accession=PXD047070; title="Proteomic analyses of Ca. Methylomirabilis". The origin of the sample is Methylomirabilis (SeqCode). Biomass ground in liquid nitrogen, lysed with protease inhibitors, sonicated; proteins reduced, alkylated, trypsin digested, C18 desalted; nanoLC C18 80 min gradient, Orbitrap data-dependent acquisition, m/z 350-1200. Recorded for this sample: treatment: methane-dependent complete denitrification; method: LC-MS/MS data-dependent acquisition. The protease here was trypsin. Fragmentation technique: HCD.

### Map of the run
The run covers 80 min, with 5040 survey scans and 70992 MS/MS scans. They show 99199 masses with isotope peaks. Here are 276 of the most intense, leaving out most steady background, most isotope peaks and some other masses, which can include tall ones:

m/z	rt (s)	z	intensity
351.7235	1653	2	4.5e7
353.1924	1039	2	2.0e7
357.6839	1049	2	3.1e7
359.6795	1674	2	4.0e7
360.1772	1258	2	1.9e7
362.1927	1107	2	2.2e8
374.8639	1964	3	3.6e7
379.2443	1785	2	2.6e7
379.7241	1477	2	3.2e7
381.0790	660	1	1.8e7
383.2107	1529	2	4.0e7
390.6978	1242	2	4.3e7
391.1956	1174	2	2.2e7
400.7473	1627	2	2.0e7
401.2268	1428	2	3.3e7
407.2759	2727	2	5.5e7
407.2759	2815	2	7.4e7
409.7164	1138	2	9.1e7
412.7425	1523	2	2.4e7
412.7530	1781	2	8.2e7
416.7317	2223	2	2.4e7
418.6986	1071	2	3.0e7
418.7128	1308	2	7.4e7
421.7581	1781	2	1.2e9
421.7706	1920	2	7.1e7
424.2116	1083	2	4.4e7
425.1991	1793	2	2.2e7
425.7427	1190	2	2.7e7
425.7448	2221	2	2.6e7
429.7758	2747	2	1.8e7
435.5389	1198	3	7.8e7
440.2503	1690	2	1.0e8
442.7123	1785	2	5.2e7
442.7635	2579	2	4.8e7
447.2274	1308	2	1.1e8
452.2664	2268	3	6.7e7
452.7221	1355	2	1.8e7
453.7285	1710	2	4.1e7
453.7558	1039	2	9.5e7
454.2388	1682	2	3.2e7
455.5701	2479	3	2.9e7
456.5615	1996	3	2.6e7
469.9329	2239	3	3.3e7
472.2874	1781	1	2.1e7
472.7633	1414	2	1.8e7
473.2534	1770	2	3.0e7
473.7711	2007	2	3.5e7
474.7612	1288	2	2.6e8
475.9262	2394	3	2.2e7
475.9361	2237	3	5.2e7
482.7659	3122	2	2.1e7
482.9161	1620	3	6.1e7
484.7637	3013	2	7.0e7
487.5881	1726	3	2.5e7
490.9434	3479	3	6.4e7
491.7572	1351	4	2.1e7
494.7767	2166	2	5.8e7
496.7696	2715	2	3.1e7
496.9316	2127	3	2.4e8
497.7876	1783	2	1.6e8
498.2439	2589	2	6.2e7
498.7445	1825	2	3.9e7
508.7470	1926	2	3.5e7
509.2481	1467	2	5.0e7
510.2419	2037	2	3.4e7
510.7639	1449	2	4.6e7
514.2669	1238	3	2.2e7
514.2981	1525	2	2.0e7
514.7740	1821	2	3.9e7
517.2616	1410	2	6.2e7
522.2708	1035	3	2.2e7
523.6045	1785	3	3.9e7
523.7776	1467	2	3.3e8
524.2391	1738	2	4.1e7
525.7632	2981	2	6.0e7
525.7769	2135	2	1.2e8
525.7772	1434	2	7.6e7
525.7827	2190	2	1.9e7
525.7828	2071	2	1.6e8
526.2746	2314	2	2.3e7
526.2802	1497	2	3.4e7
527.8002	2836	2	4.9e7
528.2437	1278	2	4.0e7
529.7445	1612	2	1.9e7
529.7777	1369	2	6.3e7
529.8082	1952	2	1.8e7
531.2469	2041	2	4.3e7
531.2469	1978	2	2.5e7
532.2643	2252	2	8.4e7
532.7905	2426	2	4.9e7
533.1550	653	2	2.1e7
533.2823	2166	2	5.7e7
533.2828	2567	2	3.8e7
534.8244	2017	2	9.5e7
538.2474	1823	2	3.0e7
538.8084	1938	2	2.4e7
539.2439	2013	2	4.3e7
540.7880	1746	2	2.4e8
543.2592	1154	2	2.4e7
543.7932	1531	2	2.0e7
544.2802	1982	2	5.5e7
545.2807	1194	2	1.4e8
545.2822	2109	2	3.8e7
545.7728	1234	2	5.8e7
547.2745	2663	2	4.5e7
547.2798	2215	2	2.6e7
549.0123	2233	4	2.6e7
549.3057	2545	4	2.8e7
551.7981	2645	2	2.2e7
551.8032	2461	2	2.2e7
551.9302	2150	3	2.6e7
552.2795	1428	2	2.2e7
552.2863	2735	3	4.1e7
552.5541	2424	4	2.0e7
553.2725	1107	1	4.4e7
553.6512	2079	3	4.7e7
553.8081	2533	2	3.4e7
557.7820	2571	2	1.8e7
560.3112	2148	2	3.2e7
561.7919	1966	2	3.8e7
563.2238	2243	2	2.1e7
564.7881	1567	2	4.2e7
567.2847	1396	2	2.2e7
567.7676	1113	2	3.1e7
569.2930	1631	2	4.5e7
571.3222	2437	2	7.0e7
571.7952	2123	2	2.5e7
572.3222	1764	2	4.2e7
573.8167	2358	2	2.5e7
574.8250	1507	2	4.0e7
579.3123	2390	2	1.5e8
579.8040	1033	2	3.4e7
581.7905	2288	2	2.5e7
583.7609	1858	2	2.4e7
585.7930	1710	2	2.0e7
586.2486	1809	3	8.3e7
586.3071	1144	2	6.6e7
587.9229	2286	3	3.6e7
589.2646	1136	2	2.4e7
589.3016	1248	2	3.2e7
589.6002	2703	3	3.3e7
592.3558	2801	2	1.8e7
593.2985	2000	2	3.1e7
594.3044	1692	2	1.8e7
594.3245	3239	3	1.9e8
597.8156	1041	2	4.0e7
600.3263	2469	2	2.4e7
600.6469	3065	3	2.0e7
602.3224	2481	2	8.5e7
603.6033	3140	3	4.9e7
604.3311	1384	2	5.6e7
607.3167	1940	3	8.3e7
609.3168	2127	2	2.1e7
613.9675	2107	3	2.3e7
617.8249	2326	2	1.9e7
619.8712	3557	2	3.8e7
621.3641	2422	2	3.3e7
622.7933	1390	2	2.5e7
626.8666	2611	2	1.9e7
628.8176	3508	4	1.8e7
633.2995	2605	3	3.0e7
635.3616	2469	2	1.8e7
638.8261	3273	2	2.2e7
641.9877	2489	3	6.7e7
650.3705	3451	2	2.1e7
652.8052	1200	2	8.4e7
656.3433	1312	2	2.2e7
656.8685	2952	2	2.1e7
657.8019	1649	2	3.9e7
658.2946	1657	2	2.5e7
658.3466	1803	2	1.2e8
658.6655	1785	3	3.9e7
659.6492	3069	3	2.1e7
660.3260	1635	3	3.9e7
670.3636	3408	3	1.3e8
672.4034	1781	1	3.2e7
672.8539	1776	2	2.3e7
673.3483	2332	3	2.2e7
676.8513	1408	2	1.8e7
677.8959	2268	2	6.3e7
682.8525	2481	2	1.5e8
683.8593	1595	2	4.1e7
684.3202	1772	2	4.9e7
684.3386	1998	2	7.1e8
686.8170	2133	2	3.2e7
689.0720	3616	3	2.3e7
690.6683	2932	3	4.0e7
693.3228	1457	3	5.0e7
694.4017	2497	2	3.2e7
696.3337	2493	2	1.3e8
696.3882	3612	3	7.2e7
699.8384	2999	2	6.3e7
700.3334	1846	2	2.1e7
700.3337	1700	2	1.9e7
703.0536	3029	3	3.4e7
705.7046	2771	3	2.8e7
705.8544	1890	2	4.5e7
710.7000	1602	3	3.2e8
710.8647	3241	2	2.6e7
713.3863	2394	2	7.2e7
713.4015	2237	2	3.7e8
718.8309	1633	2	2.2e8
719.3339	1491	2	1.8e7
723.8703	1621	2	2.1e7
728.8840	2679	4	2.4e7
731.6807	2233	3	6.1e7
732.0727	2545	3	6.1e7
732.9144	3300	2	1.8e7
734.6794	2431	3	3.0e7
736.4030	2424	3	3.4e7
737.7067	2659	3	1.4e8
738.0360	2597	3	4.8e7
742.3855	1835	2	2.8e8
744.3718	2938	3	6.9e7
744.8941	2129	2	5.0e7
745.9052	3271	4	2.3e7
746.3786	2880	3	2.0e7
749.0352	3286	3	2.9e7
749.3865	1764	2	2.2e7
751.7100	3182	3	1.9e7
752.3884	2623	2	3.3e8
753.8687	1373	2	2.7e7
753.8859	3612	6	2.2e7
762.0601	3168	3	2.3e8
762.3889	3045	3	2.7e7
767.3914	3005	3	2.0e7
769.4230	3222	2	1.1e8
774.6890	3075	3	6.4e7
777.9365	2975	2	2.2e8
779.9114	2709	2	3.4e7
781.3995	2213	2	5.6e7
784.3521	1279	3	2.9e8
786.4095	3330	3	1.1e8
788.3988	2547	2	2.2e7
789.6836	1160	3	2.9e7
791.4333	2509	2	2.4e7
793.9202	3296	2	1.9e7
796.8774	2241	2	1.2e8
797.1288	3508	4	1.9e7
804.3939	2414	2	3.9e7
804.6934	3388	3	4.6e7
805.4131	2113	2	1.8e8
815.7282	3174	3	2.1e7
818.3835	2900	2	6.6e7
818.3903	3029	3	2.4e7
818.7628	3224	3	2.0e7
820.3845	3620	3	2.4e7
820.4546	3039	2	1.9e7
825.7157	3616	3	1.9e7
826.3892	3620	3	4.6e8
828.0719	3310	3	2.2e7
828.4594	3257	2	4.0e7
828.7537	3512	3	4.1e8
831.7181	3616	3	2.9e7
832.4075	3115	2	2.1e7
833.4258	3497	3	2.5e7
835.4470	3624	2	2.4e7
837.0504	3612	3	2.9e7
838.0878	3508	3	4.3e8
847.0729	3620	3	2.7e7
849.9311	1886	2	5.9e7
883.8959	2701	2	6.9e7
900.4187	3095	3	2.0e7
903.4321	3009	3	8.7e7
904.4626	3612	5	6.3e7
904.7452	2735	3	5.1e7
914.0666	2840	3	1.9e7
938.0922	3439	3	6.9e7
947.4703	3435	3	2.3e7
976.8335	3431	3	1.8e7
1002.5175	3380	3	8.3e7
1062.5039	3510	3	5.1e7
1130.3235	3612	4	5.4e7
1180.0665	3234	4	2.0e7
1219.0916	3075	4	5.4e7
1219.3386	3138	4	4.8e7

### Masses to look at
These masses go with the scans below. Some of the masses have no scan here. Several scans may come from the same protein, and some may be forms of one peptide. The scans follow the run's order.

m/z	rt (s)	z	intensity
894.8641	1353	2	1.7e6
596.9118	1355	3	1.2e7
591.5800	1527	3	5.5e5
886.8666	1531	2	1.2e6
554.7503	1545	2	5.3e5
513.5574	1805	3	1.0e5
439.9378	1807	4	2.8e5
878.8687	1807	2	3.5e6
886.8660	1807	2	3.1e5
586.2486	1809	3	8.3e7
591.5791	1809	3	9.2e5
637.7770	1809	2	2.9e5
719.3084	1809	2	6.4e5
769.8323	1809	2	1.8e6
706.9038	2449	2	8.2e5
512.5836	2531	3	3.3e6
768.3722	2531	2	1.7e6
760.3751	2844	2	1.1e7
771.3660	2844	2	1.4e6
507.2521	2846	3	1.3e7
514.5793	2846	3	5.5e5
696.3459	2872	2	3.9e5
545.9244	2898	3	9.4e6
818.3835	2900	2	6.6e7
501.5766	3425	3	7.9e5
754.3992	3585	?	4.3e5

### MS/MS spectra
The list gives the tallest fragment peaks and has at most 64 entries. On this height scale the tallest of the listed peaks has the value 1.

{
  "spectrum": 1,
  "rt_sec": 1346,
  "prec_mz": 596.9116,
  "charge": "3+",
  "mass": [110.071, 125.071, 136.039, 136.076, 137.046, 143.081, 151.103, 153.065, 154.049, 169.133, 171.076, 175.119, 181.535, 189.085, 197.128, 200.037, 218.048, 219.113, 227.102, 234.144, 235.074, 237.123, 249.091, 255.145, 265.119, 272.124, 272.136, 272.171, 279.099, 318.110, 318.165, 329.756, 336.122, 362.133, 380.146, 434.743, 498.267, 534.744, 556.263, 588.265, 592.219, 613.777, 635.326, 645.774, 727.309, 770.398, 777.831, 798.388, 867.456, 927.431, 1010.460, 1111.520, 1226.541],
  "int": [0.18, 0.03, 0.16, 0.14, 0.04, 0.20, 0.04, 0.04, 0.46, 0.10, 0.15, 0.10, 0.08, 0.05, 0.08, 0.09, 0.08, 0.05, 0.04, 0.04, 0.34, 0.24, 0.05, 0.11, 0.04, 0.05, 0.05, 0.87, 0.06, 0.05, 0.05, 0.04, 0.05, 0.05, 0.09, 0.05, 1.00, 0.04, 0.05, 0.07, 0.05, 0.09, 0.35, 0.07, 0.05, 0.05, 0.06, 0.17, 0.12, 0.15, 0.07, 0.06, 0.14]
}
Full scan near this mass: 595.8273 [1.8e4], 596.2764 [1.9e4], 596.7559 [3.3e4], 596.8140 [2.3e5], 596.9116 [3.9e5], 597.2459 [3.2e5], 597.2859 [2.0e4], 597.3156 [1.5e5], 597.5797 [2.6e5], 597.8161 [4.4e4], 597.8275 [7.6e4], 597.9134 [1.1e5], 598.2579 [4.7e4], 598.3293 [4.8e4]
Top candidate: SM(ox)TYDTM(ox)EYHPEPR
Reliability: 99%
Ions assigned:
mz,ion
110.071,immonium H
136.076,immonium Y
171.076,b2-CH4SO
175.119,y1
227.102,internal PE
235.074,b2
237.123,internal TY-CO
249.091,internal M(ox)T
255.145,y2-NH3
265.119,internal TY
272.124,b3-CH4SO
272.171,y2
279.099,internal YD
318.110,b3-H2O
318.165,y5^2+
336.122,b3
362.133,internal TYD-H2O
380.146,internal TYD
498.267,y4
556.263,y9-CH4SO^2+
588.265,y9^2+
613.777,y10-CH4SO^2+
635.326,y5
645.774,y10^2+
727.309,y11^2+
777.831,y12^2+
798.388,y6
927.431,y7
1111.520,y9-CH4SO
1226.541,y10-CH4SO

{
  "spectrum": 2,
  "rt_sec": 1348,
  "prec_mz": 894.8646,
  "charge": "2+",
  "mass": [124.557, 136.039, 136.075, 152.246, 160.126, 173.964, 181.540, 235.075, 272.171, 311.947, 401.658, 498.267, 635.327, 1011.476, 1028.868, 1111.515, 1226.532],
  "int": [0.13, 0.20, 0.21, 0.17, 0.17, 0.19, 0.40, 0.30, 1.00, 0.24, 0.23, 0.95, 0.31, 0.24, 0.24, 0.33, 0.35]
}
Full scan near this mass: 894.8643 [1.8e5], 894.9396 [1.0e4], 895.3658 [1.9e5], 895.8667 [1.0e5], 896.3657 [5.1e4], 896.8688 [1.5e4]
The same neutral mass as scan 1, at another charge and at about the same time. Shared peaks include scan 1's b2, y2, y4 and y5.
Top candidate: SM(ox)TYDTM(ox)EYHPEPR
Reliability: 90%
Ions assigned:
mz,ion
136.075,immonium Y
235.075,b2
272.171,y2
498.267,y4
635.327,y5
1111.515,y9-CH4SO

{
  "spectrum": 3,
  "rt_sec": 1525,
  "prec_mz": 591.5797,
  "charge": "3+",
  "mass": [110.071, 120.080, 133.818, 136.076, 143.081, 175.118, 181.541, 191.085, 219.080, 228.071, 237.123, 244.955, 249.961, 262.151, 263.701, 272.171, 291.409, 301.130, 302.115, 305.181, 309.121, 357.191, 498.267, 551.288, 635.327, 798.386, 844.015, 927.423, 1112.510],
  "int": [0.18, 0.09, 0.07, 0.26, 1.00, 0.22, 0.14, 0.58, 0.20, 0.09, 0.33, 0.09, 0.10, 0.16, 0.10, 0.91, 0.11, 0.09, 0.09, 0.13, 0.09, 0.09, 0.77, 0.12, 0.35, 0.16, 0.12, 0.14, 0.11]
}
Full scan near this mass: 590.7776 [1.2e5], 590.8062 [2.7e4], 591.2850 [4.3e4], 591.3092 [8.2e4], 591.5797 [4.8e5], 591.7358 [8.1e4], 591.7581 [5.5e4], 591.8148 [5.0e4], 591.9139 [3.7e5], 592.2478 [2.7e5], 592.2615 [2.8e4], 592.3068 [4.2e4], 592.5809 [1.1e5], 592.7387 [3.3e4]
Against scan 1, the neutral mass is about 16.00 Da lighter. Recurring here: that scan's y1, y2, y4, y5, y6 and y7. Shifted by that mass: scan 1's b2 to 219.080.
Top candidate: SMTYDTM(ox)EYHPEPR
Reliability: 98%
Ions assigned:
mz,ion
110.071,immonium H
136.076,immonium Y
175.118,y1
191.085,a2
219.080,b2
272.171,y2
301.130,internal YH
302.115,b3-H2O
498.267,y4
635.327,y5
798.386,y6
927.423,y7

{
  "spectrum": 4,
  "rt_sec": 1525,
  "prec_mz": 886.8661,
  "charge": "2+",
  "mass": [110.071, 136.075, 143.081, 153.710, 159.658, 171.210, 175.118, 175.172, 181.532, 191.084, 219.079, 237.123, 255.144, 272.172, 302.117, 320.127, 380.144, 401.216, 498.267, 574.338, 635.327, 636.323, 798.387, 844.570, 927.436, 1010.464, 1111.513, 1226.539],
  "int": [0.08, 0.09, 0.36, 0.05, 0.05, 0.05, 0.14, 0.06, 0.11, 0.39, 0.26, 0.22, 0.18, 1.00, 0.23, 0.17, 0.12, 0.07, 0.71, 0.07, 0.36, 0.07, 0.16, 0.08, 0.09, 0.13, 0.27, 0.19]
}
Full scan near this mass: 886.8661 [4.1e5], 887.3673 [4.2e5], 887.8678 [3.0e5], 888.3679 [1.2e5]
Same neutral mass as scan 3, at another charge and at about the same time. Recurring here: scan 3's b2, y1, y2, y4, y5, y6 and y7.
Top candidate: SMTYDTM(ox)EYHPEPR
Reliability: 99%
Ions assigned:
mz,ion
110.071,immonium H
136.075,immonium Y
175.118,y1
191.084,a2
219.079,b2
255.144,y2-NH3
272.172,y2
302.117,b3-H2O
320.127,b3
380.144,internal TYD
401.216,y3
498.267,y4
635.327,y5
798.387,y6
927.436,y7
1010.464,y8-CH4SO
1111.513,y9-CH4SO
1226.539,y10-CH4SO

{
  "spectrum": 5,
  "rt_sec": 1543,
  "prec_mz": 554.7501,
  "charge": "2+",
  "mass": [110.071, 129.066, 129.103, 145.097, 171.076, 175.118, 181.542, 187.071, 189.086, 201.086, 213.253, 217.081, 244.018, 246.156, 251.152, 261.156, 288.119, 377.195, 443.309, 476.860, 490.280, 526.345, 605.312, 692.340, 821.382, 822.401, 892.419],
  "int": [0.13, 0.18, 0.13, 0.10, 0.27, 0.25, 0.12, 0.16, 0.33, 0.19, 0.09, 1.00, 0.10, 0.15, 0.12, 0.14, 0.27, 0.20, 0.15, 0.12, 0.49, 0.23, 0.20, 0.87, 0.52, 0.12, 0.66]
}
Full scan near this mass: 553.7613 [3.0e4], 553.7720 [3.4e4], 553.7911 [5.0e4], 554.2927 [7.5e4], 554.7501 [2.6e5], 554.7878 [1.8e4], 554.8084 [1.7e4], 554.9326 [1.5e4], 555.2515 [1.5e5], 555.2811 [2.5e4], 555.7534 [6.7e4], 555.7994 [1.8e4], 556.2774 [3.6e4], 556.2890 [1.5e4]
Top candidate: TDAESDLMAR
Reliability: 99%
Ions assigned:
mz,ion
175.118,y1
187.071,internal DA
189.086,a2
201.086,internal AE
217.081,b2
246.156,y2
288.119,b3
377.195,y3
490.280,y4
605.312,y5
692.340,y6
821.382,y7
892.419,y8

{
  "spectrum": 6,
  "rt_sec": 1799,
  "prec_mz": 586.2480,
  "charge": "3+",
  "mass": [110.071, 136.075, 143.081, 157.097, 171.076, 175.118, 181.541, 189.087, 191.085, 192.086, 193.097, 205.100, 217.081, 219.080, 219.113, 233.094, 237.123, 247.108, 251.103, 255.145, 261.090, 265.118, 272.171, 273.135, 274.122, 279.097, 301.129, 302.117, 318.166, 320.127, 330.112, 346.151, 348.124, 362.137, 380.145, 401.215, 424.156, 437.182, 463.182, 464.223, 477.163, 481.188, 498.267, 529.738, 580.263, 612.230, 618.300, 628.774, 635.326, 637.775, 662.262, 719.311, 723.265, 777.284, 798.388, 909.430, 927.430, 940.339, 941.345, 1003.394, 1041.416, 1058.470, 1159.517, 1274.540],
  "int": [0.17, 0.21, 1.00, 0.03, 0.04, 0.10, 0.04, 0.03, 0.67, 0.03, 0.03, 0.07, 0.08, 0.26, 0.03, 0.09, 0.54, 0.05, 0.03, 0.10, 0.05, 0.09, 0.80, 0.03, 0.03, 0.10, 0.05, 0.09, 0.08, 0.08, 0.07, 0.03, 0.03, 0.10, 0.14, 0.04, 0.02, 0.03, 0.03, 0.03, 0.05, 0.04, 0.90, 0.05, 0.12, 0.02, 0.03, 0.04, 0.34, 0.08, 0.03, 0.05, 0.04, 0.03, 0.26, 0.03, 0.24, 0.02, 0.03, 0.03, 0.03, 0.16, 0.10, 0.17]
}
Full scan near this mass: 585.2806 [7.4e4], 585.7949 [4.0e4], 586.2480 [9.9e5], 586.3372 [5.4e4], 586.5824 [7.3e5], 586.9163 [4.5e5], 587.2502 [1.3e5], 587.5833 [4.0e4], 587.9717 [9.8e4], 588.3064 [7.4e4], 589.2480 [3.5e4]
Compared with scan 3, the neutral mass is about 16.00 Da lighter. Recurring here: scan 3's b2, y1, y2, y4, y5, y6 and y7.
Top candidate: SMTYDTMEYHPEPR
Reliability: 99%
Ions assigned:
mz,ion
110.071,immonium H
136.075,immonium Y
175.118,y1
189.087,internal DT-CO
191.085,a2
192.086,a2 iso1
205.100,internal MT-CO
217.081,internal DT
219.080,b2
233.094,internal MT
237.123,internal TY-CO
247.108,internal TY-H2O
251.103,internal YD-CO
255.145,y2-NH3
261.090,internal ME
265.118,internal TY
272.171,y2
273.135,internal YH-CO
279.097,internal YD
301.129,internal YH
302.117,b3-H2O
318.166,y5^2+
320.127,b3
330.112,internal DTM-H2O
348.124,internal DTM
362.137,internal TME
380.145,internal TYD
401.215,y3
424.156,internal MEY
464.223,y7^2+
477.163,internal DTME
498.267,y4
529.738,y8^2+
580.263,y9^2+
618.300,y5-NH3
628.774,y10-H2O^2+
635.326,y5
637.775,y10^2+
719.311,y11^2+
798.388,y6
927.430,y7
941.345,b8-H2O
1058.470,y8
1159.517,y9
1274.540,y10

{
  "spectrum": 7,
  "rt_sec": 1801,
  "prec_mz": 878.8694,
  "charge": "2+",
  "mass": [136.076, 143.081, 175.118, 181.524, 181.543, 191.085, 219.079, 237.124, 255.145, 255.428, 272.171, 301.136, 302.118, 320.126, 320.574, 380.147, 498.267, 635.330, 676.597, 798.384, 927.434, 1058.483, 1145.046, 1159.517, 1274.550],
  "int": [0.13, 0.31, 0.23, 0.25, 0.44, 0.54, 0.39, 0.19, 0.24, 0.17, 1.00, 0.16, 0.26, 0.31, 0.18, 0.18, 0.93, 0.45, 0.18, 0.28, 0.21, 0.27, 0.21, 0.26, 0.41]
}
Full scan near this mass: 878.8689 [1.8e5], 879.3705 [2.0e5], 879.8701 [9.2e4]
Same neutral mass as scan 6, at another charge and at about the same time. Shared peaks include scan 6's y2, y4, y5, y6, y7, y8, y9 and y10.
Top candidate: SMTYDTMEYHPEPR
Reliability: 99%
Ions assigned:
mz,ion
136.076,immonium Y
175.118,y1
191.085,a2
219.079,b2
255.145,y2-NH3
272.171,y2
302.118,b3-H2O
320.126,b3
380.147,internal TYD
498.267,y4
635.330,y5
798.384,y6
927.434,y7
1058.483,y8
1159.517,y9
1274.550,y10

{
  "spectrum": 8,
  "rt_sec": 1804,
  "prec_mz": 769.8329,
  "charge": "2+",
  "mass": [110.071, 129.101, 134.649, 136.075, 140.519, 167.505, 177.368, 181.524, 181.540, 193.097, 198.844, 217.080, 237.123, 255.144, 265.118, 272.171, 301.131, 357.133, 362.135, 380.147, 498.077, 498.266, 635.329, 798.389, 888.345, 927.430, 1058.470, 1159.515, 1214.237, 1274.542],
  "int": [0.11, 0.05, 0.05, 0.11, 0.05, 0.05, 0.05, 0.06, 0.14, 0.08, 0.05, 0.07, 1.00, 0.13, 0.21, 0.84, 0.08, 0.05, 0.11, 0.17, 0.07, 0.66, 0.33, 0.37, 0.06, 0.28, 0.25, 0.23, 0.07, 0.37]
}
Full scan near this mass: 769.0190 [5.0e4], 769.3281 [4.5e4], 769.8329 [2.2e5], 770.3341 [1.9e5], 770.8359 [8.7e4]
Compared with scan 6, the neutral mass is about 218.07 Da lighter. The two peak together, so the shorter may have broken off the longer in the ion source. Shared peaks include scan 6's y2, y4, y5, y6, y7, y8, y9 and y10.
Top candidate: TYDTMEYHPEPR
Reliability: 99%
Ions assigned:
mz,ion
110.071,immonium H
136.075,immonium Y
217.080,internal DT
237.123,a2
255.144,y2-NH3
265.118,b2
272.171,y2
301.131,internal YH
362.135,b3-H2O
380.147,b3
498.266,y4
635.329,y5
798.389,y6
927.430,y7
1058.470,y8
1159.515,y9
1274.542,y10

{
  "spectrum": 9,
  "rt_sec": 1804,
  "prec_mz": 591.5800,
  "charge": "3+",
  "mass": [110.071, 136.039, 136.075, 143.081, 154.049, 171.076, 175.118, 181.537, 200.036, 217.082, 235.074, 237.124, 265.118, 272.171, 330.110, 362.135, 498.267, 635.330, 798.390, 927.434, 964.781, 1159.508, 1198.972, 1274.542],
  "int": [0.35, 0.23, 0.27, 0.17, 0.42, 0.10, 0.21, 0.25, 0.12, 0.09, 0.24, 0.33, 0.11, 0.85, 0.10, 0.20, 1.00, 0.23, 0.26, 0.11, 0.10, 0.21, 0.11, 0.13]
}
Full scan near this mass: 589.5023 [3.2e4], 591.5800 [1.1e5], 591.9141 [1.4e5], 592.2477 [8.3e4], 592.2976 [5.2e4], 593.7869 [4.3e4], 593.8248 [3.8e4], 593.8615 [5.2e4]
Same neutral mass as scan 4, at another charge, but 5 min later. A modification may sit on another residue here, which would move the fragments between the two sites. Shared peaks include that scan's y1, y2, y4, y5, y6 and y7.
Top candidate: SM(ox)TYDTMEYHPEPR
Reliability: 99%
Ions assigned:
mz,ion
110.071,immonium H
136.075,immonium Y
171.076,b2-CH4SO
175.118,y1
217.082,internal DT
235.074,b2
237.124,internal TY-CO
265.118,internal TY
272.171,y2
362.135,internal TME
498.267,y4
635.330,y5
798.390,y6
927.434,y7
1159.508,y9
1274.542,y10

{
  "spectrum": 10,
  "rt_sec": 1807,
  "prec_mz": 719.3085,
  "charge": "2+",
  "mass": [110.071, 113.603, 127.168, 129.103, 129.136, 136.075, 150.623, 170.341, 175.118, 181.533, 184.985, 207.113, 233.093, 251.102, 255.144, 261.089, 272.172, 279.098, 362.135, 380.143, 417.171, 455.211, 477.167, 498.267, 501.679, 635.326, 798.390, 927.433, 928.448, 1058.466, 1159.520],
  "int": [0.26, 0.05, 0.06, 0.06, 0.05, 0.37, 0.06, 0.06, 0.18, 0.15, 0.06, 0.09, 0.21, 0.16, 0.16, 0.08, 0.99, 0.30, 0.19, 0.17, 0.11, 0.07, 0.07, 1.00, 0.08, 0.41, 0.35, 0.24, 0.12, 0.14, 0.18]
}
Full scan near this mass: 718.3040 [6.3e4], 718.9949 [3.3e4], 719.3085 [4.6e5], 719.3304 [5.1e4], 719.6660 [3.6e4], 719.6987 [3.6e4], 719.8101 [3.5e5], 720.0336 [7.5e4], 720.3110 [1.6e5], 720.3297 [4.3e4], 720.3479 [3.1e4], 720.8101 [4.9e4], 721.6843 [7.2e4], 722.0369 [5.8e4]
Compared with scan 8, this peptide measures about 101.05 Da lighter. The two peak together, so the shorter may have broken off the longer in the ion source. The peaks in common include that scan's y2, y4, y5, y6, y7, y8 and y9. Moved by the same mass: scan 8's b3 to 279.098 (b2 here).
Top candidate: YDTMEYHPEPR
Reliability: 99%
Ions assigned:
mz,ion
110.071,immonium H
136.075,immonium Y
175.118,y1
251.102,a2
255.144,y2-NH3
261.089,b2-H2O
272.172,y2
279.098,b2
362.135,b3-H2O
380.143,b3
455.211,y7-H2O^2+
477.167,internal DTME
498.267,y4
635.326,y5
798.390,y6
927.433,y7
1058.466,y8
1159.520,y9

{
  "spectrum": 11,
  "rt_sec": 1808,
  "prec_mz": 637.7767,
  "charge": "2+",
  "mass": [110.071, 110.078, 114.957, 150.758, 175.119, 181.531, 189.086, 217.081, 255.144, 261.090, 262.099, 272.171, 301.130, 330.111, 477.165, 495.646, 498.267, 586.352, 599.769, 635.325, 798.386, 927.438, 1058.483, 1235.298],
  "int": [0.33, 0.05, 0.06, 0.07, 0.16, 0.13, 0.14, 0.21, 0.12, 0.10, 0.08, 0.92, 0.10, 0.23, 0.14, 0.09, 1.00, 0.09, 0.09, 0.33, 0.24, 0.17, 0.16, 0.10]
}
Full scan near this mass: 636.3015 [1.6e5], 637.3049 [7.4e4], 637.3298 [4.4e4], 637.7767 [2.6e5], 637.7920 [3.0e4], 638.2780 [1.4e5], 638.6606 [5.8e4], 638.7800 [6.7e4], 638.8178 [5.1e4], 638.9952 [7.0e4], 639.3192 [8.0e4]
Against scan 10, this peptide measures about 163.06 Da lighter. The two peak together, so the shorter may have broken off the longer in the ion source. Shared peaks include scan 10's y1, y2, y4, y5, y6 and y7. Moved by the same mass: scan 10's b3 to 217.081 (b2 here).
Top candidate: DTMEYHPEPR
Reliability: 99%
Ions assigned:
mz,ion
110.071,immonium H
175.119,y1
189.086,a2
217.081,b2
255.144,y2-NH3
261.090,internal ME
272.171,y2
301.130,internal YH
330.111,b3-H2O
477.165,b4
498.267,y4
635.325,y5
798.386,y6
927.438,y7

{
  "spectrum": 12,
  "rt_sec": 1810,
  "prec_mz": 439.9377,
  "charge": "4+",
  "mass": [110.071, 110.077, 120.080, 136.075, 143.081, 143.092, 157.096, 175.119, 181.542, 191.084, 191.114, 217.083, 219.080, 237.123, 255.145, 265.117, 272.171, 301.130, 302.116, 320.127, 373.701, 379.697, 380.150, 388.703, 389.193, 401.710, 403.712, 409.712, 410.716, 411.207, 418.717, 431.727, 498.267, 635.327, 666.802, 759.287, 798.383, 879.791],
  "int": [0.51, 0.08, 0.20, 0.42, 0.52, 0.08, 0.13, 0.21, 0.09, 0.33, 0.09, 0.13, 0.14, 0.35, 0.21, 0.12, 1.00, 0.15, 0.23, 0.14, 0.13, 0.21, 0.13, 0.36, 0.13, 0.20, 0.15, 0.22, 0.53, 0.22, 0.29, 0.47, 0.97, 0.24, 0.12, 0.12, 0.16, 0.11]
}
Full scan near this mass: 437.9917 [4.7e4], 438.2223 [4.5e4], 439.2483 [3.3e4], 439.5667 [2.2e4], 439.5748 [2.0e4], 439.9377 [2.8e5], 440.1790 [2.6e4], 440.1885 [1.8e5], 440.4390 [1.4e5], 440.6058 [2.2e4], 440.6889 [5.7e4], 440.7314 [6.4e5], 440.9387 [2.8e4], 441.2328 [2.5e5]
The same neutral mass as scan 6, at another charge and at about the same time. Recurring here: that scan's b2, b3, y1, y2, y4, y5 and y6.
Top candidate: SMTYDTMEYHPEPR
Reliability: 99%
Ions assigned:
mz,ion
110.071,immonium H
136.075,immonium Y
175.119,y1
191.084,a2
217.083,internal DT
219.080,b2
237.123,internal TY-CO
255.145,y2-NH3
265.117,internal TY
272.171,y2
301.130,internal YH
302.116,b3-H2O
320.127,b3
498.267,y4
635.327,y5
798.383,y6

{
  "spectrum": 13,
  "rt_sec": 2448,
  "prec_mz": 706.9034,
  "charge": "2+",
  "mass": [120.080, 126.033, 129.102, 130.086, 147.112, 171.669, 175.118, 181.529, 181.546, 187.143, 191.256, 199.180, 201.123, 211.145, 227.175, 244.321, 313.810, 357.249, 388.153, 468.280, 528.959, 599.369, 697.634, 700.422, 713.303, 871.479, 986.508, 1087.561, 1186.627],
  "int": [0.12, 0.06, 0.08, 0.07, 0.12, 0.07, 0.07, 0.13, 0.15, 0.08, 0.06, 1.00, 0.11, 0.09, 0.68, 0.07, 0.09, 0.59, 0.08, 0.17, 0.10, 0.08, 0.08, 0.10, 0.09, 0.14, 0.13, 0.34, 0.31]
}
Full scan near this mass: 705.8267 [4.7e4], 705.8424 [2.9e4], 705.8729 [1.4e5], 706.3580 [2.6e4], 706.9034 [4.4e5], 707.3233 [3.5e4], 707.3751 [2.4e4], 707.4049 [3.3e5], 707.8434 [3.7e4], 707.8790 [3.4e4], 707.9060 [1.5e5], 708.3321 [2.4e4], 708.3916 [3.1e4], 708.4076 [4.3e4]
Top candidate: IIVTDGNTLEPLK
Reliability: 99%
Ions assigned:
mz,ion
129.102,y1-H2O
130.086,y1-NH3
147.112,y1
199.180,a2
201.123,internal VT
211.145,internal PL
227.175,b2
357.249,y3
468.280,y4-H2O
599.369,y5
700.422,y6
871.479,y8
986.508,y9
1087.561,y10
1186.627,y11

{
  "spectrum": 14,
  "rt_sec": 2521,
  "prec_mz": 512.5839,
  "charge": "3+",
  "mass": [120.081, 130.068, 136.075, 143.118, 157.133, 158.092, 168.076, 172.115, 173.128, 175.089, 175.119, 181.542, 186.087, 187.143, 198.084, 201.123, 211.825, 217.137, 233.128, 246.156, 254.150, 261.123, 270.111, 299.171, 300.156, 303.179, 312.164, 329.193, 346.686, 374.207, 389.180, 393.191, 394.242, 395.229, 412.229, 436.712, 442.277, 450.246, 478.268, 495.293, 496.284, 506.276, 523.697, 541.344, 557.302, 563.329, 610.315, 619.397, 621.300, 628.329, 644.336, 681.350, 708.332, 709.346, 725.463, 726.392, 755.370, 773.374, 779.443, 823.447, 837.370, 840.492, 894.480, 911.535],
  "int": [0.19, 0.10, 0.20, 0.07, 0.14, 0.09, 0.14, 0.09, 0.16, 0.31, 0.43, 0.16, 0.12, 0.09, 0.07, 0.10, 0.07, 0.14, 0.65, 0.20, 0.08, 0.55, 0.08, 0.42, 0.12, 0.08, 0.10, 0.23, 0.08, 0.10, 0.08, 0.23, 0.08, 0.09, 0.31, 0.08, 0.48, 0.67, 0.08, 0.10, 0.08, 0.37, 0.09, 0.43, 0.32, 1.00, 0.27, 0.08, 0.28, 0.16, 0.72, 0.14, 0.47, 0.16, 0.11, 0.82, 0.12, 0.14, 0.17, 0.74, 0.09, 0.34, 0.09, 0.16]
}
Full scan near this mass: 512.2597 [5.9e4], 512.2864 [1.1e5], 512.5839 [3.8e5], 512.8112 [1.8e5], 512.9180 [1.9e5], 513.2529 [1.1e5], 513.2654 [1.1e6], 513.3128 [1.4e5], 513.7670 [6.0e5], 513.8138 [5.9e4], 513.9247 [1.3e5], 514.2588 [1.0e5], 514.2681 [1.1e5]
Top candidate: QGILTDAESDLM(ox)AR
Reliability: 99%
Ions assigned:
mz,ion
158.092,a2
168.076,b2-H2O
175.119,y1
186.087,b2
246.156,y2
299.171,b3
329.193,y3-CH4SO
393.191,y3
394.242,b4-H2O
395.229,b4-NH3
442.277,y4-CH4SO
495.293,b5-H2O
506.276,y4
557.302,y5-CH4SO
610.315,b6-H2O
621.300,y5
628.329,b6
644.336,y6-CH4SO
681.350,b7-H2O
708.332,y6
773.374,y7-CH4SO
837.370,y7

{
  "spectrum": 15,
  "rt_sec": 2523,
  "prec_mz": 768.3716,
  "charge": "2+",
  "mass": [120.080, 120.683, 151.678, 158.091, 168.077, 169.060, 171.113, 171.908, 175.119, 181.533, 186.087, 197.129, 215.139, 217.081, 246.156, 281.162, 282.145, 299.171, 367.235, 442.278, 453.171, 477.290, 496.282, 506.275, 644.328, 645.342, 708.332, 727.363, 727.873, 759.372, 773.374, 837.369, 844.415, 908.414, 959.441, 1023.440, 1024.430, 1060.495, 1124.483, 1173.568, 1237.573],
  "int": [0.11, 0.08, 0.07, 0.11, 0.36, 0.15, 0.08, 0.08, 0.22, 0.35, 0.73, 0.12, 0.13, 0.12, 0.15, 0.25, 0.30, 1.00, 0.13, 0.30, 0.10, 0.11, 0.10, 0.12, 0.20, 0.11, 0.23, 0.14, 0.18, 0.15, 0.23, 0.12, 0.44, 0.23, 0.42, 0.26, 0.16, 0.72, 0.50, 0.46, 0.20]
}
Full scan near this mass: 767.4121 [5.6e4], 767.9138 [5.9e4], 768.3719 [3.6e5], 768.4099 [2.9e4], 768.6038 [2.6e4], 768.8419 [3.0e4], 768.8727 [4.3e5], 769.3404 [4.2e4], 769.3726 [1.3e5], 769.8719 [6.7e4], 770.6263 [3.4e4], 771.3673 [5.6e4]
Same neutral mass as scan 14, in a different charge state and at about the same time. Shared peaks include that scan's b2, b3, y1, y2, y4, y6 and y7.
Top candidate: QGILTDAESDLM(ox)AR
Reliability: 99%
Ions assigned:
mz,ion
158.091,a2
168.077,b2-H2O
169.060,b2-NH3
171.113,internal GI
175.119,y1
186.087,b2
197.129,internal LT-H2O
215.139,internal LT
217.081,internal TD
246.156,y2
281.162,b3-H2O
282.145,b3-NH3
299.171,b3
442.278,y4-CH4SO
506.275,y4
708.332,y6
759.372,precursor-H2O^2+
773.374,y7-CH4SO
837.369,y7
844.415,y8-CH4SO
908.414,y8
959.441,y9-CH4SO
1023.440,y9
1060.495,y10-CH4SO
1124.483,y10
1173.568,y11-CH4SO
1237.573,y11

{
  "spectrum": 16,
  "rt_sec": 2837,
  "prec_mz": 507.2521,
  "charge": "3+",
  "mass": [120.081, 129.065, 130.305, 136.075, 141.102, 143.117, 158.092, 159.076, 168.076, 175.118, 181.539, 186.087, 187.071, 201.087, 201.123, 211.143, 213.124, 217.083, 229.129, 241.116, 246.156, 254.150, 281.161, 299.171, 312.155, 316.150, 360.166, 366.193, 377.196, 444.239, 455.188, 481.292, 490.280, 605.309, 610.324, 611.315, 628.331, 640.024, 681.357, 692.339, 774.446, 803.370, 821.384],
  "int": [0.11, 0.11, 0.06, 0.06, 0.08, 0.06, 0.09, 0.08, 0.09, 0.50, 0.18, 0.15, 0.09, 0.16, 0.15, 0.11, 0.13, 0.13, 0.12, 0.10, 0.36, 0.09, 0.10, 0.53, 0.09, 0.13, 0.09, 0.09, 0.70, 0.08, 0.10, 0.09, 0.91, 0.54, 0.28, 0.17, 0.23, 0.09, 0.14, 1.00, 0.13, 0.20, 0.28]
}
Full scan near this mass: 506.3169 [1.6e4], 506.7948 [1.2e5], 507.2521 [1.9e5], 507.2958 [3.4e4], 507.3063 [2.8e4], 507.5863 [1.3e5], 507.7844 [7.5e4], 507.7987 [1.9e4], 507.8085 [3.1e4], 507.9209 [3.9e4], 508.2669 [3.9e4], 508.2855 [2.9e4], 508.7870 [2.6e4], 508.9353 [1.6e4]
Compared with scan 15, this peptide measures about 15.99 Da lighter. The peaks in common include scan 15's b2, b3, y1 and y2. Moved by the same mass: scan 15's y4 to 490.280, y6 to 692.339, y7 to 821.384.
Top candidate: QGILTDAESDLMAR
Reliability: 99%
Ions assigned:
mz,ion
158.092,a2
159.076,internal DA-CO
168.076,b2-H2O
175.118,y1
186.087,b2
187.071,internal DA
201.087,internal AE
217.083,internal TD
229.129,y2-NH3
246.156,y2
281.161,b3-H2O
299.171,b3
316.150,internal SDL
360.166,y3-NH3
377.196,y3
490.280,y4
605.309,y5
610.324,b6-H2O
628.331,b6
681.357,b7-H2O
692.339,y6
803.370,y7-H2O
821.384,y7

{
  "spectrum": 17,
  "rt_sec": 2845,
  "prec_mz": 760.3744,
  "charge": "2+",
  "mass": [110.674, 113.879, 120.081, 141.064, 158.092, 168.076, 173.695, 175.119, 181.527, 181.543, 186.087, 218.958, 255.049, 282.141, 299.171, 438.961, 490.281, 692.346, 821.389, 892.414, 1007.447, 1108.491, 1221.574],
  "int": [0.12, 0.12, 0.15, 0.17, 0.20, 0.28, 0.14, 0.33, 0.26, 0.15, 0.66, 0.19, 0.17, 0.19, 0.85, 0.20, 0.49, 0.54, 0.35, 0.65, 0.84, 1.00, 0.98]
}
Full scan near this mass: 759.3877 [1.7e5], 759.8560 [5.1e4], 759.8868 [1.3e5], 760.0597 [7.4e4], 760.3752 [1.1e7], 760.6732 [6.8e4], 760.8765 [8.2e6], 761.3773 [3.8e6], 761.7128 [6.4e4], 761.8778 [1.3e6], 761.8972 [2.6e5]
The same neutral mass as scan 16, in a different charge state and at about the same time. Recurring here: scan 16's b2, b3, y1, y4, y6 and y7.
Top candidate: QGILTDAESDLMAR
Reliability: 99%
Ions assigned:
mz,ion
158.092,a2
168.076,b2-H2O
175.119,y1
186.087,b2
282.141,b3-NH3
299.171,b3
490.281,y4
692.346,y6
821.389,y7
892.414,y8
1007.447,y9
1108.491,y10
1221.574,y11

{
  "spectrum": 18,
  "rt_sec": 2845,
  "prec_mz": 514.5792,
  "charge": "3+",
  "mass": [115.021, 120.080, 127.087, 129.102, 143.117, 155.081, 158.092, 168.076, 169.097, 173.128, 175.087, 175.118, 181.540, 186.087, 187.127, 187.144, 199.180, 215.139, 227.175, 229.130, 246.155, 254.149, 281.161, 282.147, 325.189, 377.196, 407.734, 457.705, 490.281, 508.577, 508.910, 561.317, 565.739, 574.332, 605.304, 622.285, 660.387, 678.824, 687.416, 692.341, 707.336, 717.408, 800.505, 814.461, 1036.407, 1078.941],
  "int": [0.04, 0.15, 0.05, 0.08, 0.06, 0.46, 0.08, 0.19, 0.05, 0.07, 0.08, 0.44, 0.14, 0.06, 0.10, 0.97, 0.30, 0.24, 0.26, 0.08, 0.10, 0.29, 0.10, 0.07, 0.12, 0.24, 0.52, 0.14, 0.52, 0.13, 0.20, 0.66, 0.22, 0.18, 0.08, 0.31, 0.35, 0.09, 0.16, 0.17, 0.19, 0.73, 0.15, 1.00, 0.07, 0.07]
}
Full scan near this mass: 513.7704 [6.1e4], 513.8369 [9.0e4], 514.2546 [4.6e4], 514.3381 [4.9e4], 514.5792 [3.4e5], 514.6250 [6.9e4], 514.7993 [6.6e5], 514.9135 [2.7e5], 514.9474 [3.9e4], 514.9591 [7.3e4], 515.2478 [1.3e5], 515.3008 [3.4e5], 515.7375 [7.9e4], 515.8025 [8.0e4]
Relative to scan 16, the neutral mass is about 21.98 Da heavier. Shared peaks include scan 16's b2, y1, y2, y3, y4, y5 and y6.
Top candidate: QGILTDAESDLMAR with a sodium ion in place of a proton (+21.982 Da) (unlocalised)
Reliability: 90%
Ions assigned:
mz,ion
158.092,a2
168.076,b2-H2O
175.118,y1
186.087,b2
229.130,y2-NH3
246.155,y2
281.161,b3-H2O
282.147,b3-NH3
377.196,y3
457.705,y8^2+
490.281,y4
508.577,precursor-H2O^3+
508.910,precursor-NH3^3+
565.739,y10^2+
605.304,y5
622.285,y11^2+
678.824,y12^2+
692.341,y6
707.336,y13^2+

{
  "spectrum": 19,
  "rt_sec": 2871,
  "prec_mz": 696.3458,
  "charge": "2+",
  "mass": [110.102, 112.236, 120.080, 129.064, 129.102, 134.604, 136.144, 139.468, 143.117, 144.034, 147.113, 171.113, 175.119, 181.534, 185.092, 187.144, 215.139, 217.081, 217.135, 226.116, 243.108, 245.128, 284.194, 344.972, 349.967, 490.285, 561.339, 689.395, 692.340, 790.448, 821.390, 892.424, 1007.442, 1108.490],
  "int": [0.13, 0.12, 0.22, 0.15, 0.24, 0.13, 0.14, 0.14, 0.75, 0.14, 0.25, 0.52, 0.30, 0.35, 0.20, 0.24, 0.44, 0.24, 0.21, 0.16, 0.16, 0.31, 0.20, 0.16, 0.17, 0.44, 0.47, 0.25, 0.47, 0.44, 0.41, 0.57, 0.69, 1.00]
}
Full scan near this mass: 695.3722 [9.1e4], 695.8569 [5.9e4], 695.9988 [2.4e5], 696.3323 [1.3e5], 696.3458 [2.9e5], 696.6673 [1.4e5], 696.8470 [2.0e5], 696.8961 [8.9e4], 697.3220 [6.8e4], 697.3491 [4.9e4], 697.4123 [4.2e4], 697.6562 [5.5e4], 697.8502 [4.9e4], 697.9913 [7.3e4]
Compared with scan 17, the neutral mass is about 128.06 Da lighter. Recurring here: scan 17's y1, y4, y6, y7, y8, y9 and y10. Moved by the same mass: that scan's b3 to 171.113 (b2 here).
Top candidate: GILTDAESDLMAR
Reliability: 99%
Ions assigned:
mz,ion
143.117,a2
171.113,b2
175.119,y1
187.144,internal LT-CO
215.139,internal LT
217.081,internal TD
284.194,b3
490.285,y4
692.340,y6
821.390,y7
892.424,y8
1007.442,y9
1108.490,y10

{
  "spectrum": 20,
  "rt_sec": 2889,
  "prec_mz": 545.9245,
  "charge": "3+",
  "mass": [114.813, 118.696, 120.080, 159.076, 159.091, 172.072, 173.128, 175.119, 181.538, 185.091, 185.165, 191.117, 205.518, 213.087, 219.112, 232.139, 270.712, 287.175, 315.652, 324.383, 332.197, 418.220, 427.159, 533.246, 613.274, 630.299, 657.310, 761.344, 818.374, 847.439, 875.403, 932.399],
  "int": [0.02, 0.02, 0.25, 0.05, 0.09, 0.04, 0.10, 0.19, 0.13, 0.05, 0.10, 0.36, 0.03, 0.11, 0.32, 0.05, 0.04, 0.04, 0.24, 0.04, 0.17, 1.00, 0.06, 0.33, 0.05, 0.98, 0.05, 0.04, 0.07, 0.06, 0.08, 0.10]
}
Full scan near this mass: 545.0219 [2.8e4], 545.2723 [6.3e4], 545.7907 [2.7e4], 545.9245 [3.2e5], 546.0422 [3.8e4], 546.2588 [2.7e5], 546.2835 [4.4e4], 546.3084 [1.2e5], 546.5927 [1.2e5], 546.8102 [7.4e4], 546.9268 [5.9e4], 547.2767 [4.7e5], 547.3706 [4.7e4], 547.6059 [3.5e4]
Top candidate: AFIVN(deam)GTGGGMPDWGR
Reliability: 90%
Ions assigned:
mz,ion
120.080,immonium F
159.076,internal GT
159.091,immonium W
172.072,internal GGG
175.119,y1
185.091,internal PD-CO
191.117,a2
213.087,internal PD
219.112,b2
232.139,y2
315.652,y5^2+
332.197,b3
418.220,y3
533.246,y4
613.274,y5-NH3
630.299,y5
761.344,y6
932.399,y9

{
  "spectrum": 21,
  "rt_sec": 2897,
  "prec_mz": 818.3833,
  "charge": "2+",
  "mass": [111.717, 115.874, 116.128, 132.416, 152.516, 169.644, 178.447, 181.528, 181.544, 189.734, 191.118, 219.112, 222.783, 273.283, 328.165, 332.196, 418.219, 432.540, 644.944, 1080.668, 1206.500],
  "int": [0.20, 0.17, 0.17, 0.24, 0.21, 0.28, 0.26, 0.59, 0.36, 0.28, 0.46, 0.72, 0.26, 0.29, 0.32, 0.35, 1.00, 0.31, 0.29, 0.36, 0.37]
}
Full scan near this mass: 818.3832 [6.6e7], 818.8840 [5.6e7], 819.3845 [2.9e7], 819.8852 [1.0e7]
Top candidate: unknown

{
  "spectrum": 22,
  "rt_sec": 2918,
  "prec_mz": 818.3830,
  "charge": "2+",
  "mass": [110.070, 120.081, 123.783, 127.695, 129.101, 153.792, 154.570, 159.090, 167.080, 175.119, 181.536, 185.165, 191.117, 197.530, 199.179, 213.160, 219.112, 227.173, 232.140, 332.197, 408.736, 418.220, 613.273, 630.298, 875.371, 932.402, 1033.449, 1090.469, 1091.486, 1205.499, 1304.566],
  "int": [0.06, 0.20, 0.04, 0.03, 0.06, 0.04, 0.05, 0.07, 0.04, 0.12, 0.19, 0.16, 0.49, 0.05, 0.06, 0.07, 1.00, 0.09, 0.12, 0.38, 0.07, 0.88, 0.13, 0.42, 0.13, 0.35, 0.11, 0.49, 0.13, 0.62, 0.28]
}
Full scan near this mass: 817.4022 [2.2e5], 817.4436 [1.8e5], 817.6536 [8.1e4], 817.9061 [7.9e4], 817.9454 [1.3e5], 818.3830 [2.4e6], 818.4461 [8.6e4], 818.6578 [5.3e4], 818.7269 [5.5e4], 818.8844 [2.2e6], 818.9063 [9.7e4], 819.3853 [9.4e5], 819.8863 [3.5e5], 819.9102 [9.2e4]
Same neutral mass as scan 20, at another charge and at about the same time. The peaks in common include that scan's b2, b3, y1, y2, y3, y5 and y9.
Top candidate: AFIVN(deam)GTGGGMPDWGR
Reliability: 90%
Ions assigned:
mz,ion
120.081,immonium F
159.090,immonium W
175.119,y1
185.165,internal IV-CO
191.117,a2
213.160,internal IV
219.112,b2
232.140,y2
332.197,b3
418.220,y3
613.273,y5-NH3
630.298,y5
932.402,y9
1033.449,y10
1090.469,y11
1205.499,y12
1304.566,y13

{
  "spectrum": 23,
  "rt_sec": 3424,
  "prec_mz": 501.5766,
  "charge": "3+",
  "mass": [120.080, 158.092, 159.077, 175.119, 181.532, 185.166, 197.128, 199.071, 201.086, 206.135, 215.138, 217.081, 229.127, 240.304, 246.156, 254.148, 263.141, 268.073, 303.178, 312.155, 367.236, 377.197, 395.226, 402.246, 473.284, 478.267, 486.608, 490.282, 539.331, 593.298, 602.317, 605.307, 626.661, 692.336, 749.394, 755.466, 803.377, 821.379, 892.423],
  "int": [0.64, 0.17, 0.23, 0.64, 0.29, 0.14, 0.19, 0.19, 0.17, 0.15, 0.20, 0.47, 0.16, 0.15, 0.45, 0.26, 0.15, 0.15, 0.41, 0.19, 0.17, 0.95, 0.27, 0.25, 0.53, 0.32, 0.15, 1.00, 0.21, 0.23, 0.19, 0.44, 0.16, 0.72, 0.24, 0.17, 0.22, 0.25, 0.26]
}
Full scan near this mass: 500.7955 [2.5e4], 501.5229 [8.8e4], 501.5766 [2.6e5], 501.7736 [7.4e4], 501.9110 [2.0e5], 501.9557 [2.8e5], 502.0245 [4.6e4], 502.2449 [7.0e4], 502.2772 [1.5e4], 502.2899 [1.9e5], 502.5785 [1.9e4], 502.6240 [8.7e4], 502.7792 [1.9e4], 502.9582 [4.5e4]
Compared with scan 17, the neutral mass is about 17.03 Da lighter. The peaks in common include scan 17's y1, y4, y6, y7 and y8.
Top candidate: (pyro)-QGILTDAESDLMAR
Reliability: 99%
Ions assigned:
mz,ion
158.092,y1-NH3
175.119,y1
197.128,internal LT-H2O
199.071,internal TD-H2O
201.086,internal AE
215.138,internal LT
217.081,internal TD
229.127,y2-NH3
246.156,y2
254.148,a3
367.236,a4
377.197,y3
395.226,b4
478.267,b5-H2O
490.282,y4
593.298,b6-H2O
605.307,y5
692.336,y6
803.377,y7-H2O
821.379,y7
892.423,y8

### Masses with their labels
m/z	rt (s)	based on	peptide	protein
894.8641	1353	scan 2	SM(ox)TYDTM(ox)EYHPEPR	nirS
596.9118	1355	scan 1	SM(ox)TYDTM(ox)EYHPEPR	nirS
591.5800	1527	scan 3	SMTYDTM(ox)EYHPEPR	nirS
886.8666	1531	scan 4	SMTYDTM(ox)EYHPEPR	nirS
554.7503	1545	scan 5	TDAESDLMAR	nirS
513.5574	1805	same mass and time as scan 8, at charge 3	TYDTMEYHPEPR	nirS
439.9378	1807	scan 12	SMTYDTMEYHPEPR	nirS
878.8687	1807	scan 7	SMTYDTMEYHPEPR	nirS
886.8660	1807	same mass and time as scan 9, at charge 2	SM(ox)TYDTMEYHPEPR	nirS
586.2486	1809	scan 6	SMTYDTMEYHPEPR	nirS
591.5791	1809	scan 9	SM(ox)TYDTMEYHPEPR	nirS
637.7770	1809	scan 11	DTMEYHPEPR	nirS
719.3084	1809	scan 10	YDTMEYHPEPR	nirS
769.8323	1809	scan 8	TYDTMEYHPEPR	nirS
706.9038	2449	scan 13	IIVTDGNTLEPLK	nirS
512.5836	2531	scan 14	QGILTDAESDLM(ox)AR	nirS
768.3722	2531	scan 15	QGILTDAESDLM(ox)AR	nirS
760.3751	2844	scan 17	QGILTDAESDLMAR	nirS
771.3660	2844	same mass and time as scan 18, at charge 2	QGILTDAESDLMAR with a sodium ion in place of a proton (+21.982 Da); the site is not settled	nirS
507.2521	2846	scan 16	QGILTDAESDLMAR	nirS
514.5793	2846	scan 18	QGILTDAESDLMAR plus a sodium ion in place of a proton (+21.982 Da), site not determined	nirS
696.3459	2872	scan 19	GILTDAESDLMAR	nirS
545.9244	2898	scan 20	AFIVN(deam)GTGGGMPDWGR	nirS
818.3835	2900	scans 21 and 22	AFIVN(deam)GTGGGMPDWGR	nirS
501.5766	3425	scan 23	(pyro)-QGILTDAESDLMAR	nirS
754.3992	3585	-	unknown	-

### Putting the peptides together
- Scans 1, 2, 3, 4, 5, 6, 7, 8, 9, 10, 11, 12, 13, 14, 15, 16, 17, 18, 19, 20, 22 and 23: 9 peptides of Nitrite reductase, cytochrome cd1 type (nirS, D5MIV5, Methylomirabilis oxygeniifera). These scans cover residues 84-113, 260-272 and 278-291 of its 546 residues.